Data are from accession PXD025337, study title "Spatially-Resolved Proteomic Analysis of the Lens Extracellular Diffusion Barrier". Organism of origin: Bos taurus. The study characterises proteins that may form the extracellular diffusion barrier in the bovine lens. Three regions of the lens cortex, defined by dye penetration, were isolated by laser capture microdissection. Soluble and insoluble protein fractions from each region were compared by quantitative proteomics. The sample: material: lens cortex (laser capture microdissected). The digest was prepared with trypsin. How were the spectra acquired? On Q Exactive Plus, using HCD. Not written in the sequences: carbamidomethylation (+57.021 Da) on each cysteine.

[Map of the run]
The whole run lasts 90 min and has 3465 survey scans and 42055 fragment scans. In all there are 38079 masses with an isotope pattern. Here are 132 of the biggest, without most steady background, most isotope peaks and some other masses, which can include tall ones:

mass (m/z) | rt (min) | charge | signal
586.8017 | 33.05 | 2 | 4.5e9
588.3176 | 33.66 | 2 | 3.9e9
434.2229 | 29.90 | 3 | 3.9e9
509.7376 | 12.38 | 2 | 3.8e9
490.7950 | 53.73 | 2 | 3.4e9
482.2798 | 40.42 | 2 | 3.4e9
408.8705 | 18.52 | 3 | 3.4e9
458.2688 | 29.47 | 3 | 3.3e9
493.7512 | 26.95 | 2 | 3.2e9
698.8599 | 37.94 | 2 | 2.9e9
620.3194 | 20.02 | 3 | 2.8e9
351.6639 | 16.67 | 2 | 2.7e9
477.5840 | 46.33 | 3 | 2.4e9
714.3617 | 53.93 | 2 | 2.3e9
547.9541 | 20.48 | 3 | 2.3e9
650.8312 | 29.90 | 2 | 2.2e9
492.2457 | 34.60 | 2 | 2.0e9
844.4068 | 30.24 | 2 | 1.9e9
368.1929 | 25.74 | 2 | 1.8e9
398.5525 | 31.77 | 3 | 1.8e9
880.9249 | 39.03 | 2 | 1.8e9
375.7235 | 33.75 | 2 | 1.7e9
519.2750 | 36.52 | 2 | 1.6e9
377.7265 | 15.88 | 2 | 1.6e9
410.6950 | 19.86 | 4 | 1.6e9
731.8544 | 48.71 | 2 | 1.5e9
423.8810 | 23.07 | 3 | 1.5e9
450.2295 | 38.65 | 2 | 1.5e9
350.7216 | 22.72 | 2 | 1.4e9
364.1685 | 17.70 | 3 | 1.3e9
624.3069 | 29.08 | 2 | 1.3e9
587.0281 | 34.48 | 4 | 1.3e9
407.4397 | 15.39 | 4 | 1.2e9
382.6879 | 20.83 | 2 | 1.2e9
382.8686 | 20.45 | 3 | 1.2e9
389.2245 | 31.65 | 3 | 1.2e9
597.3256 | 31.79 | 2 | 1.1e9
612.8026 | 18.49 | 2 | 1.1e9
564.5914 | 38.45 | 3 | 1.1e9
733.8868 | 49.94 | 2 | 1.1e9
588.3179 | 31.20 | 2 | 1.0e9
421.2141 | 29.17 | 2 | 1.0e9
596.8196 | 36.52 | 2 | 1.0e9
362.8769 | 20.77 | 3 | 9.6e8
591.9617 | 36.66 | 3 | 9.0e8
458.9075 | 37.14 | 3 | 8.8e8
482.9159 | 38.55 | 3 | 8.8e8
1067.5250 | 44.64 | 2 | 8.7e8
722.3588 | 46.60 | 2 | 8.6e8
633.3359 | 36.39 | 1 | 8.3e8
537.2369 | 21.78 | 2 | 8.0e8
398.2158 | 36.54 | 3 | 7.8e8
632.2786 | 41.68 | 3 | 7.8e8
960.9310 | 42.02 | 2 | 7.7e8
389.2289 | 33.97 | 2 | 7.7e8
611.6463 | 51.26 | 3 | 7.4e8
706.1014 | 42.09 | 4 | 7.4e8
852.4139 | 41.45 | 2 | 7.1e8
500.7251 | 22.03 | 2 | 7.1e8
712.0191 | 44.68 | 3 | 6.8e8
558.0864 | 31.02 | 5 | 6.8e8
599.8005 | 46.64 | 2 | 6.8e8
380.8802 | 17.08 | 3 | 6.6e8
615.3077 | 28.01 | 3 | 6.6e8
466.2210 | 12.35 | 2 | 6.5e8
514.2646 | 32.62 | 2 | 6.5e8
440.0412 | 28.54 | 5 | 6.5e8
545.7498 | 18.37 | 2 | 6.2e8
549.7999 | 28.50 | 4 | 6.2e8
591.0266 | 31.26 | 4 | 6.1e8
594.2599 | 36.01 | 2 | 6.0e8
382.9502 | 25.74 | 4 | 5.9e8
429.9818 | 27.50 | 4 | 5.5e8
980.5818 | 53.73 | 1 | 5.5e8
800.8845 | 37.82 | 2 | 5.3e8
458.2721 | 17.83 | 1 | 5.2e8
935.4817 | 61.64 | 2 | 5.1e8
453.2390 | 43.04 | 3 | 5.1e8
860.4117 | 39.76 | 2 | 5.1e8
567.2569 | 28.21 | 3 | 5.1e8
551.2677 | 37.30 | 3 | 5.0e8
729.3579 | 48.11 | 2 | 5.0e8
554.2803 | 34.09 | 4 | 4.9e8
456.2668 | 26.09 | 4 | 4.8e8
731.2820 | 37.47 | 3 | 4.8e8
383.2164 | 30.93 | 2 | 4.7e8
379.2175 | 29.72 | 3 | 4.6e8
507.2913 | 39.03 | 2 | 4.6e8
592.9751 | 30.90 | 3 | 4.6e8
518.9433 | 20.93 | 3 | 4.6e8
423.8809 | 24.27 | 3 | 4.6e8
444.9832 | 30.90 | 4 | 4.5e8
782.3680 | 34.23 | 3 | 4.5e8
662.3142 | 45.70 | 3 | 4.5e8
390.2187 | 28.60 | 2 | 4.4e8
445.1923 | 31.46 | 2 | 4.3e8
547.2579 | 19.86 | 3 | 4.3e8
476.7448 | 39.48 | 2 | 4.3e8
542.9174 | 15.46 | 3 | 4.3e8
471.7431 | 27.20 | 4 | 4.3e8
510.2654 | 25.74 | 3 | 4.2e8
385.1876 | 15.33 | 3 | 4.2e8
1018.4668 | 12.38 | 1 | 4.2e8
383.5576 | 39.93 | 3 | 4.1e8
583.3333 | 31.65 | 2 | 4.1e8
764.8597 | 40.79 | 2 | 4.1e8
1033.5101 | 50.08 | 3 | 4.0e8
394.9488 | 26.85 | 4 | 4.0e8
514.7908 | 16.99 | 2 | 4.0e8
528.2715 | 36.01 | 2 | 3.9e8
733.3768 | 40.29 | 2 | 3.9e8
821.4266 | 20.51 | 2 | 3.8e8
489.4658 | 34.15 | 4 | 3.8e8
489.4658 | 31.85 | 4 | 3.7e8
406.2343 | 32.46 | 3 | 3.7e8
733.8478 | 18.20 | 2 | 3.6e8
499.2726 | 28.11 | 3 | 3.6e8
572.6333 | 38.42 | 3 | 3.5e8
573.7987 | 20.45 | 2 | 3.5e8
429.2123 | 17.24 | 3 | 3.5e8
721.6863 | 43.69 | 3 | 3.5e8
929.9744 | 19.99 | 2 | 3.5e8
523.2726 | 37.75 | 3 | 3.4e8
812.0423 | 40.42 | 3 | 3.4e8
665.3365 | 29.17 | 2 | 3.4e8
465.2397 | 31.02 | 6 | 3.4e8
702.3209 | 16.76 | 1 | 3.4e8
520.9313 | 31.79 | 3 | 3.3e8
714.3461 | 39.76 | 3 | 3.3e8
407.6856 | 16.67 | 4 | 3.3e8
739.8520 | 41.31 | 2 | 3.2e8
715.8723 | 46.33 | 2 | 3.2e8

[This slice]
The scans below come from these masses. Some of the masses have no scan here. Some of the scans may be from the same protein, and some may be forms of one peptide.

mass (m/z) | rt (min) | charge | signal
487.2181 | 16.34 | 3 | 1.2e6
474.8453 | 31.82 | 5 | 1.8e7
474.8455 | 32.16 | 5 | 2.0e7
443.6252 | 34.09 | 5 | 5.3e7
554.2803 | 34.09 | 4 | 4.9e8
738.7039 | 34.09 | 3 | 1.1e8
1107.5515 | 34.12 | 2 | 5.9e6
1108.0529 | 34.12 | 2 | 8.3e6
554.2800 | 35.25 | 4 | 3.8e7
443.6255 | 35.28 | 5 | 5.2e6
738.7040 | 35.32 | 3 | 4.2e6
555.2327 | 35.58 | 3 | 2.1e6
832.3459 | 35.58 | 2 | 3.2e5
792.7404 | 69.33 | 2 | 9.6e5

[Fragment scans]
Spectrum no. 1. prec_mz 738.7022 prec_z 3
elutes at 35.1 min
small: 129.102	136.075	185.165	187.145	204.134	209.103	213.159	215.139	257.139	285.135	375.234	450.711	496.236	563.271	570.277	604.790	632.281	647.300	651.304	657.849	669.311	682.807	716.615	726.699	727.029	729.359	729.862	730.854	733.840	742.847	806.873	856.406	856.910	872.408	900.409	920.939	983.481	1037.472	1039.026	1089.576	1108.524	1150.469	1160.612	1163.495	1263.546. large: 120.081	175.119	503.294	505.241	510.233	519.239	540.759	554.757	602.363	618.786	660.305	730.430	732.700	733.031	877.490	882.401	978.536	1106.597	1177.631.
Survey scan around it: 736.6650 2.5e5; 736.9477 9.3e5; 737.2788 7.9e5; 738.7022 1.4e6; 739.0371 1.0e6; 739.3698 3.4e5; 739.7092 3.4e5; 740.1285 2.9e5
Proposed sequence: HFREWGSHAQTFQVQSIR [0.99]
From: Beta-crystallin A4 (CRYBA4, P11842)
Peak identities: 120.081 (imm F) | 175.119 (y_1+) | 209.103 (internal HA) | 257.139 (a_2+) | 285.135 (b_2+) | 375.234 (y_3+) | 450.711 (b_7++) | 503.294 (y_4+) | 505.241 (internal QTFQ) | 510.233 (b_8-H2O++) | 519.239 (b_8++) | 554.757 (b_9++) | 570.277 (b_4+) | 602.363 (y_5+) | 618.786 (b_10++) | 657.849 (y_11++) | 660.305 (b_11-H2O++) | 669.311 (b_11++) | 732.700 (parent-H2O+++) | 733.031 (parent-NH3+++) | 733.840 (b_12-H2O++) | 742.847 (b_12++) | 806.873 (b_13++) | 856.406 (b_14++) | 856.910 (b_14++ 13C) | 877.490 (y_7+) | 882.401 (b_7-H2O+) | 900.409 (b_7+) | 978.536 (y_8+) | 1037.472 (b_8+) | 1039.026 (y_17++) | 1089.576 (y_9-NH3+) | 1106.597 (y_9+) | 1160.612 (y_10-NH3+) | 1177.631 (y_10+)

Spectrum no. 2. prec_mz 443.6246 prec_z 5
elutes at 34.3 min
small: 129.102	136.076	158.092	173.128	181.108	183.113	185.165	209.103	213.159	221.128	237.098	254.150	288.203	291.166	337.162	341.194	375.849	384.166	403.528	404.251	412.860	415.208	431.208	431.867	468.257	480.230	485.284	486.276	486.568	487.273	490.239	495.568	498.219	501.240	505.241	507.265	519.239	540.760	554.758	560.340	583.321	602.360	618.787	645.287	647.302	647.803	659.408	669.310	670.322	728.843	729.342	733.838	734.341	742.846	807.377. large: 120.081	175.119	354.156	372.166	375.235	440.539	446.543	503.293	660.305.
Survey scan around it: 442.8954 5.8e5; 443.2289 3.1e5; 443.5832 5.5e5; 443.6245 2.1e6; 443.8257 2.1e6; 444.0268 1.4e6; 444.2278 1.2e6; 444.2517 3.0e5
Same neutral mass as scan 1, in a different charge state. The peaks in common include that scan's b_9++, b_10++, b_11++, b_12++, y_1+, y_3+, y_4+ and y_5+.
Proposed sequence: HFREWGSHAQTFQVQSIR [0.99]
From: Beta-crystallin A4 (CRYBA4, P11842)
Peak identities: 120.081 (imm F) | 158.092 (y_1-NH3+) | 175.119 (y_1+) | 181.108 (internal HA-CO) | 209.103 (internal HA) | 288.203 (y_2+) | 337.162 (internal HAQ) | 375.235 (y_3+) | 412.860 (b_10+++) | 446.543 (b_11+++) | 485.284 (y_4-H2O+) | 495.568 (b_12+++) | 503.293 (y_4+) | 505.241 (internal QTFQ) | 519.239 (b_8++) | 554.758 (b_9++) | 602.360 (y_5+) | 618.787 (b_10++) | 660.305 (b_11-H2O++) | 669.310 (b_11++) | 733.838 (b_12-H2O++) | 734.341 (b_12-H2O++ 13C) | 742.846 (b_12++)

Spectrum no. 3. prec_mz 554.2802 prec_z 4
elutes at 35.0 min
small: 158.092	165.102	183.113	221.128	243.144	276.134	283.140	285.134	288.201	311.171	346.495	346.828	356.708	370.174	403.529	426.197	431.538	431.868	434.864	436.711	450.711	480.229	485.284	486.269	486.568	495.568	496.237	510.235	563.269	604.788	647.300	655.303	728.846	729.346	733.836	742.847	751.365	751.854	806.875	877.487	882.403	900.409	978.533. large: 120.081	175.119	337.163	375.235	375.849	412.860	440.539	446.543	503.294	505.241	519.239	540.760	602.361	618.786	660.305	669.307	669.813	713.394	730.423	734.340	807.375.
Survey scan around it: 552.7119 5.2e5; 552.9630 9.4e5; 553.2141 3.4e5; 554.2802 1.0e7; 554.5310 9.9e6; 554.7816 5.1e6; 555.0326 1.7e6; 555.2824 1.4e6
Same neutral mass as scan 2, at another charge. Shared peaks include scan 2's b_11+++, b_12++, b_12+++, y_1+, y_2+, y_3+, y_4+ and y_5+.
Proposed sequence: HFREWGSHAQTFQVQSIR [0.99]
From: Beta-crystallin A4 (CRYBA4, P11842)
Peak identities: 120.081 (imm F) | 158.092 (y_1-NH3+) | 175.119 (y_1+) | 243.144 (y_4-H2O++) | 276.134 (internal FQ) | 285.134 (b_2+) | 288.201 (y_2+) | 337.163 (internal HAQ) | 346.495 (b_8+++) | 356.708 (y_6-H2O++) | 370.174 (b_9+++) | 375.235 (y_3+) | 412.860 (b_10+++) | 446.543 (b_11+++) | 450.711 (b_7++) | 485.284 (y_4-H2O+) | 486.269 (y_4-NH3+) | 495.568 (b_12+++) | 503.294 (y_4+) | 505.241 (internal QTFQ) | 510.235 (b_8-H2O++) | 519.239 (b_8++) | 602.361 (y_5+) | 618.786 (b_10++) | 660.305 (b_11-H2O++) | 669.307 (b_11++) | 669.813 (b_11++ 13C) | 713.394 (y_6-NH3+) | 730.423 (y_6+) | 733.836 (b_12-H2O++) | 734.340 (b_12-H2O++ 13C) | 742.847 (b_12++) | 806.875 (b_13++) | 807.375 (b_13++ 13C) | 877.487 (y_7+) | 882.403 (b_7-H2O+) | 900.409 (b_7+) | 978.533 (y_8+)

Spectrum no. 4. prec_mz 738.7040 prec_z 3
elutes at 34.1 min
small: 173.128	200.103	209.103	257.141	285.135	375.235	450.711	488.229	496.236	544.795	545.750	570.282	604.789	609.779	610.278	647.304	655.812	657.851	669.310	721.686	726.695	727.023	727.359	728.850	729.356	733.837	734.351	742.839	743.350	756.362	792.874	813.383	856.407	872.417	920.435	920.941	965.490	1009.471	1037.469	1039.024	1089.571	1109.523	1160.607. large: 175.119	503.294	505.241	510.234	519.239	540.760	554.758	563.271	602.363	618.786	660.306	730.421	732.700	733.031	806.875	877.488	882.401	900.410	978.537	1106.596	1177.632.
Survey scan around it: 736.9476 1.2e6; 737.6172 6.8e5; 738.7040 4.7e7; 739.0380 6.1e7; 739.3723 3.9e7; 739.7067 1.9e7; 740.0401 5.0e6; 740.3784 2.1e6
The same neutral mass as scan 3, at another charge. Recurring here: scan 3's b_13++, y_1+, y_3+, y_4+, y_5+, y_6+, y_7+ and y_8+.
Proposed sequence: HFREWGSHAQTFQVQSIR [0.99]
From: Beta-crystallin A4 (CRYBA4, P11842)
Peak identities: 175.119 (y_1+) | 200.103 (internal AQ) | 209.103 (internal HA) | 257.141 (a_2+) | 285.135 (b_2+) | 375.235 (y_3+) | 450.711 (b_7++) | 503.294 (y_4+) | 505.241 (internal QTFQ) | 510.234 (b_8-H2O++) | 519.239 (b_8++) | 544.795 (y_9-H2O++) | 545.750 (b_9-H2O++) | 554.758 (b_9++) | 570.282 (b_4+) | 602.363 (y_5+) | 609.779 (b_10-H2O++) | 610.278 (b_10-NH3++) | 618.786 (b_10++) | 657.851 (y_11++) | 660.306 (b_11-H2O++) | 669.310 (b_11++) | 730.421 (y_6+) | 732.700 (parent-H2O+++) | 733.031 (parent-NH3+++) | 733.837 (b_12-H2O++) | 742.839 (b_12++) | 756.362 (b_5+) | 806.875 (b_13++) | 813.383 (b_6+) | 856.407 (b_14++) | 872.417 (a_7+) | 877.488 (y_7+) | 882.401 (b_7-H2O+) | 900.410 (b_7+) | 920.435 (b_15++) | 920.941 (b_15++ 13C) | 965.490 (y_16++) | 978.537 (y_8+) | 1009.471 (a_8+) | 1037.469 (b_8+) | 1039.024 (y_17++) | 1089.571 (y_9-NH3+) | 1106.596 (y_9+) | 1160.607 (y_10-NH3+) | 1177.632 (y_10+)

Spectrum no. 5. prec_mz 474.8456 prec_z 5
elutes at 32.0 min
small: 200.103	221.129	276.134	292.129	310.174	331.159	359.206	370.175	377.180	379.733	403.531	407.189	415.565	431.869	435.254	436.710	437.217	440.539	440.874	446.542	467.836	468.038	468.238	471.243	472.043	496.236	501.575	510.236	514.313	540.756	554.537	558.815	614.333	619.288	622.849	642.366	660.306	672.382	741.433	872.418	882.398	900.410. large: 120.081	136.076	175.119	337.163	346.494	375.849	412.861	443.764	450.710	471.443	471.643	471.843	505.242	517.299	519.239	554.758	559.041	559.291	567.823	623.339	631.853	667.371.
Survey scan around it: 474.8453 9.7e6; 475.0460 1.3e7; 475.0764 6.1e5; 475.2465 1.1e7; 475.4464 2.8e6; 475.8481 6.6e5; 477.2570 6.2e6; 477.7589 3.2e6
Compared with scan 3, the neutral mass is about 156.10 Da heavier. Recurring here: scan 3's b_7+, b_7++, b_8++, b_8+++, b_9+++, b_10+++, b_11+++ and y_1+.
Proposed sequence: HFREWGSHAQTFQVQSIRR [0.99]
From: Beta-crystallin A4 (CRYBA4, P11842)
Peak identities: 120.081 (imm F) | 175.119 (y_1+) | 200.103 (internal AQ) | 276.134 (internal FQ) | 337.163 (internal HAQ) | 346.494 (b_8+++) | 370.175 (b_9+++) | 377.180 (internal QTF) | 379.733 (y_6++) | 407.189 (b_6++) | 412.861 (b_10+++) | 435.254 (y_7-NH3++) | 443.764 (y_7++) | 446.542 (b_11+++) | 450.710 (b_7++) | 471.243 (parent-H2O^5) | 471.443 (parent-NH3^5) | 471.643 (parent-NH3^5 13C) | 471.843 (parent-NH3^5 13C2) | 472.043 (parent-NH3^5 13C3) | 505.242 (internal QTFQ) | 510.236 (b_8-H2O++) | 514.313 (y_4-NH3+) | 517.299 (y_8++) | 519.239 (b_8++) | 554.758 (b_9++) | 558.815 (y_9-H2O++) | 567.823 (y_9++) | 622.849 (y_10-H2O++) | 623.339 (y_10-NH3++) | 631.853 (y_10++) | 642.366 (y_5-NH3+) | 660.306 (b_11-H2O++) | 667.371 (y_11++) | 741.433 (y_6-NH3+) | 872.418 (a_7+) | 882.398 (b_7-H2O+) | 900.410 (b_7+)

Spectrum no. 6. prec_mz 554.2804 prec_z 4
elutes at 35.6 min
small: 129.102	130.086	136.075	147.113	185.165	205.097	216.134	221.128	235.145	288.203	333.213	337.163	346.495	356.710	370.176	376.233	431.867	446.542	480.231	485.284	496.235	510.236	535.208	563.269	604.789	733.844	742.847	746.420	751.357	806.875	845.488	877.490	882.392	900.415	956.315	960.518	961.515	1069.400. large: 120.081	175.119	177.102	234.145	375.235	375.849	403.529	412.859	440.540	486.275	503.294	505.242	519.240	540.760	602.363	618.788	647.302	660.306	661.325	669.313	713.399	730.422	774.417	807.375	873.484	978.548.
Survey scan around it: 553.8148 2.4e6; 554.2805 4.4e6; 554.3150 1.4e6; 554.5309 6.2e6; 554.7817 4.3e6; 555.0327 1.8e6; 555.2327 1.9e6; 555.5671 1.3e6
Same precursor as scan 3. Shared peaks include that scan's y_1+, y_2+, y_3+, y_4+, y_5+, y_6+, y_7+ and y_8+.
Proposed sequence: HFREWGSHAQTFQVQSIR [0.99]
From: Beta-crystallin A4 (CRYBA4, P11842)
Peak identities: 120.081 (imm F) | 175.119 (y_1+) | 288.203 (y_2+) | 337.163 (internal HAQ) | 346.495 (b_8+++) | 356.710 (y_6-H2O++) | 370.176 (b_9+++) | 375.235 (y_3+) | 412.859 (b_10+++) | 446.542 (b_11+++) | 485.284 (y_4-H2O+) | 503.294 (y_4+) | 505.242 (internal QTFQ) | 510.236 (b_8-H2O++) | 519.240 (b_8++) | 602.363 (y_5+) | 618.788 (b_10++) | 660.306 (b_11-H2O++) | 669.313 (b_11++) | 713.399 (y_6-NH3+) | 730.422 (y_6+) | 733.844 (b_12-H2O++) | 742.847 (b_12++) | 806.875 (b_13++) | 807.375 (b_13++ 13C) | 877.490 (y_7+) | 900.415 (b_7+) | 961.515 (y_8-NH3+) | 978.548 (y_8+)

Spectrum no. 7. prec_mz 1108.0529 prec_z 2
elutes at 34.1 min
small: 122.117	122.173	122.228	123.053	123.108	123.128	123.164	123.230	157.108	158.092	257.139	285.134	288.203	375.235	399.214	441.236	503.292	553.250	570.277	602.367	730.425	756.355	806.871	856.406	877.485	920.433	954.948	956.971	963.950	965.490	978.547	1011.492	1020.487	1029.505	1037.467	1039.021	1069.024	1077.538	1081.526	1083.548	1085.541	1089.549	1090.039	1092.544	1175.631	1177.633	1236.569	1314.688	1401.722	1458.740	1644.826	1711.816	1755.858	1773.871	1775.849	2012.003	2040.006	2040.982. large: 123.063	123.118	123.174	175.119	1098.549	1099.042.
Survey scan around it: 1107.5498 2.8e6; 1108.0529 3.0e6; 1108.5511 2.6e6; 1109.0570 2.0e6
Proposed sequence: HFREWGSHAQTFQVQSIR isolated at M+1 [0.99]
From: Beta-crystallin A4 (CRYBA4, P11842)
Peak identities: 157.108 (y_1-H2O+) | 158.092 (y_1-NH3+) | 175.119 (y_1+) | 257.139 (a_2+) | 285.134 (b_2+) | 288.203 (y_2+) | 375.235 (y_3+) | 441.236 (b_3+) | 503.292 (y_4+) | 553.250 (b_4-NH3+) | 570.277 (b_4+) | 602.367 (y_5+) | 730.425 (y_6+) | 756.355 (b_5+) | 806.871 (b_13++) | 856.406 (b_14++) | 877.485 (y_7+) | 920.433 (b_15++) | 954.948 (b_16-H2O++) | 956.971 (y_16-NH3++) | 963.950 (b_16++) | 965.490 (y_16++) | 978.547 (y_8+) | 1011.492 (b_17-H2O++) | 1020.487 (b_17++) | 1037.467 (b_8+) | 1039.021 (y_17++) | 1098.549 (parent-H2O++) | 1099.042 (parent-NH3++) | 1177.633 (y_10+) | 1236.569 (b_10+) | 1314.688 (y_11+) | 1401.722 (y_12+) | 1458.740 (y_13+) | 1644.826 (y_14+) | 1711.816 (b_14+) | 1755.858 (y_15-H2O+) | 1773.871 (y_15+) | 2040.006 (b_17+)

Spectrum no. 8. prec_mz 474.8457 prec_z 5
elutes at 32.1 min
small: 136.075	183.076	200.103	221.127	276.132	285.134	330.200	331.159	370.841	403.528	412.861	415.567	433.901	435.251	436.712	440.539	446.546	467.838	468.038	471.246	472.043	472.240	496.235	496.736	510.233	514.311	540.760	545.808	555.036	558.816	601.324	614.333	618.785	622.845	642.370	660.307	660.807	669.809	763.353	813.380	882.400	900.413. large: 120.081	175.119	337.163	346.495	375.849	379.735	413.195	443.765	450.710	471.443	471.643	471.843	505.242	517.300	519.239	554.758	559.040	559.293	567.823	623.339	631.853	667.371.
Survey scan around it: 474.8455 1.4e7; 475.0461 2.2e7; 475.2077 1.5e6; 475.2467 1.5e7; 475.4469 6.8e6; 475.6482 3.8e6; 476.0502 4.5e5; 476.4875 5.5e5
Same precursor as scan 5 and at about the same time. The peaks in common include that scan's b_11+++, y_1+, y_6++, y_7++, y_8++, y_9++, y_10++ and y_11++.
Proposed sequence: HFREWGSHAQTFQVQSIRR [0.99]
From: Beta-crystallin A4 (CRYBA4, P11842)
Peak identities: 120.081 (imm F) | 175.119 (y_1+) | 200.103 (internal AQ) | 285.134 (b_2+) | 330.200 (y_5++) | 337.163 (internal HAQ) | 346.495 (b_8+++) | 379.735 (y_6++) | 412.861 (b_10+++) | 413.195 (b_10+++ 13C) | 435.251 (y_7-NH3++) | 443.765 (y_7++) | 446.546 (b_11+++) | 450.710 (b_7++) | 471.246 (parent-H2O^5) | 471.443 (parent-NH3^5) | 471.643 (parent-NH3^5 13C) | 471.843 (parent-NH3^5 13C2) | 472.043 (parent-NH3^5 13C3) | 505.242 (internal QTFQ) | 510.233 (b_8-H2O++) | 514.311 (y_4-NH3+) | 517.300 (y_8++) | 519.239 (b_8++) | 554.758 (b_9++) | 558.816 (y_9-H2O++) | 567.823 (y_9++) | 618.785 (b_10++) | 622.845 (y_10-H2O++) | 623.339 (y_10-NH3++) | 631.853 (y_10++) | 642.370 (y_5-NH3+) | 660.307 (b_11-H2O++) | 660.807 (b_11-H2O++ 13C) | 667.371 (y_11++) | 813.380 (b_6+) | 882.400 (b_7-H2O+) | 900.413 (b_7+)

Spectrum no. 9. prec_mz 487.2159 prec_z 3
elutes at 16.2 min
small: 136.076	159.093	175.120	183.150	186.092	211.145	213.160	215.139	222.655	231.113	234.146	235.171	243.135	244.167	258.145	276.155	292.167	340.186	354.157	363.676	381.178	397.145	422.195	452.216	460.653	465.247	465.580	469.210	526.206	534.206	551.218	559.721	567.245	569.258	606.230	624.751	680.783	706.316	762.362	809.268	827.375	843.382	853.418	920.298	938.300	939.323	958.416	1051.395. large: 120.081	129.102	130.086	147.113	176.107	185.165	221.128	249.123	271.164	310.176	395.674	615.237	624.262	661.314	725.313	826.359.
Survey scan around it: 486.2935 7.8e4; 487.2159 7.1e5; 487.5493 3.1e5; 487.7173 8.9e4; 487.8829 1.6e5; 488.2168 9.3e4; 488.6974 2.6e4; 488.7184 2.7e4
Proposed sequence: VLECDHHSGDYK [0.99]
From: Beta-crystallin A4 (CRYBA4, P11842)
Peak identities: 129.102 (y_1-H2O+) | 130.086 (y_1-NH3+) | 136.076 (imm Y) | 147.113 (y_1+) | 185.165 (a_2+) | 213.160 (b_2+) | 292.167 (y_2-H2O+) | 310.176 (y_2+) | 397.145 (internal HSGD) | 422.195 (y_7++) | 559.721 (y_9++) | 569.258 (y_5+) | 615.237 (y_10-H2O++) | 680.783 (y_11++) | 706.316 (y_6+) | 843.382 (y_7+)

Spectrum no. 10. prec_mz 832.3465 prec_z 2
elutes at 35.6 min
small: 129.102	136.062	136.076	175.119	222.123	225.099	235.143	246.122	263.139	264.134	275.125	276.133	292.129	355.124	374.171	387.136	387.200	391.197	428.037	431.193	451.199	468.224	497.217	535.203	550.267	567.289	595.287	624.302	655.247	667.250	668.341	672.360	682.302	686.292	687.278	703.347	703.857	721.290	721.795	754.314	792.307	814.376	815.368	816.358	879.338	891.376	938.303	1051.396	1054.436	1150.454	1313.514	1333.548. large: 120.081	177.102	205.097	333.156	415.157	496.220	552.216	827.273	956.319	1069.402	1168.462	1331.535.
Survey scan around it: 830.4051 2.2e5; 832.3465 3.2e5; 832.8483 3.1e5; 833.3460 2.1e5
Proposed sequence: GFQYVLECDHHSGD [0.99]
From: Beta-crystallin A4 (CRYBA4, P11842)
Peak identities: 120.081 (imm F) | 136.076 (imm Y) | 177.102 (a_2+) | 205.097 (b_2+) | 225.099 (internal HS) | 235.143 (internal YV-CO) | 263.139 (internal YV) | 264.134 (internal QY-CO) | 275.125 (internal HH) | 276.133 (internal FQ) | 292.129 (internal QY) | 333.156 (b_3+) | 391.197 (internal QYV) | 415.157 (y_4+) | 468.224 (a_4+) | 496.220 (b_4+) | 535.203 (y_9++) | 552.216 (y_5+) | 567.289 (a_5+) | 595.287 (b_5+) | 667.250 (y_6+) | 721.290 (y_12-H2O++) | 721.795 (y_12-NH3++) | 827.273 (y_7+) | 938.303 (y_8-H2O+) | 956.319 (y_8+) | 1051.396 (y_9-H2O+) | 1069.402 (y_9+) | 1150.454 (y_10-H2O+) | 1168.462 (y_10+) | 1313.514 (y_11-H2O+) | 1331.535 (y_11+)

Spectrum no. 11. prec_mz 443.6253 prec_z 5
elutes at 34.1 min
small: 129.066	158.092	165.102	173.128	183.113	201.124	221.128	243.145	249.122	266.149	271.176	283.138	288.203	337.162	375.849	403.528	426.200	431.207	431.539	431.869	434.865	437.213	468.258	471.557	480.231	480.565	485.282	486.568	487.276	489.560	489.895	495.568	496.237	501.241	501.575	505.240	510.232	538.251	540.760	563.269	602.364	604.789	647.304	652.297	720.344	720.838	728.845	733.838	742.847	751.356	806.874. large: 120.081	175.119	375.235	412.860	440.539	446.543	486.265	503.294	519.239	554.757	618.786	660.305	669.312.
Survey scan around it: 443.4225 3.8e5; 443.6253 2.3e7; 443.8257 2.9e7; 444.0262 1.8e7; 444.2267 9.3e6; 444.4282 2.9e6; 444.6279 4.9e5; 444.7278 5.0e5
Same neutral mass as scan 4, at another charge and at about the same time. Shared peaks include scan 4's b_10++, b_11++, b_12++, b_13++, y_1+, y_3+, y_4+ and y_5+.
Proposed sequence: HFREWGSHAQTFQVQSIR [0.99]
From: Beta-crystallin A4 (CRYBA4, P11842)
Peak identities: 120.081 (imm F) | 158.092 (y_1-NH3+) | 173.128 (internal SI-CO) | 175.119 (y_1+) | 183.113 (internal SI-H2O) | 201.124 (internal SI) | 221.128 (internal TF-CO) | 243.145 (y_4-H2O++) | 249.122 (internal TF) | 271.176 (y_2-NH3+) | 288.203 (y_2+) | 337.162 (internal HAQ) | 375.235 (y_3+) | 412.860 (b_10+++) | 446.543 (b_11+++) | 485.282 (y_4-H2O+) | 486.265 (y_4-NH3+) | 495.568 (b_12+++) | 503.294 (y_4+) | 505.240 (internal QTFQ) | 510.232 (b_8-H2O++) | 519.239 (b_8++) | 538.251 (b_13+++) | 554.757 (b_9++) | 602.364 (y_5+) | 618.786 (b_10++) | 660.305 (b_11-H2O++) | 669.312 (b_11++) | 733.838 (b_12-H2O++) | 742.847 (b_12++) | 806.874 (b_13++)

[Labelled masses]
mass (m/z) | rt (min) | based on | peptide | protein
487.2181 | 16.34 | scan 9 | VLECDHHSGDYK | CRYBA4
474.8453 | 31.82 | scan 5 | HFREWGSHAQTFQVQSIRR | CRYBA4
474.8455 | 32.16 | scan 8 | HFREWGSHAQTFQVQSIRR | CRYBA4
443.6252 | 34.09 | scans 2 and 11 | HFREWGSHAQTFQVQSIR | CRYBA4
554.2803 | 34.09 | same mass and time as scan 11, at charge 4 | HFREWGSHAQTFQVQSIR | CRYBA4
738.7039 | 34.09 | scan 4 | HFREWGSHAQTFQVQSIR | CRYBA4
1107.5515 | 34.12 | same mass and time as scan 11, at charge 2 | HFREWGSHAQTFQVQSIR | CRYBA4
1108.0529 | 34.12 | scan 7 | HFREWGSHAQTFQVQSIR isolated at M+1 | CRYBA4
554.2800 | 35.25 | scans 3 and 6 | HFREWGSHAQTFQVQSIR | CRYBA4
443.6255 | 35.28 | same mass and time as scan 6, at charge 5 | HFREWGSHAQTFQVQSIR | CRYBA4
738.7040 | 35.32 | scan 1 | HFREWGSHAQTFQVQSIR | CRYBA4
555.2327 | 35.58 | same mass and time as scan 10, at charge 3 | GFQYVLECDHHSGD | CRYBA4
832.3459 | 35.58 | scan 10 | GFQYVLECDHHSGD | CRYBA4
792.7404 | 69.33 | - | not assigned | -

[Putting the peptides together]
- Scans 1, 2, 3, 4, 5, 6, 7, 8, 9, 10 and 11: 4 peptides of Beta-crystallin A4 (CRYBA4, P11842). These scans cover residues 173-207 of its 210 residues.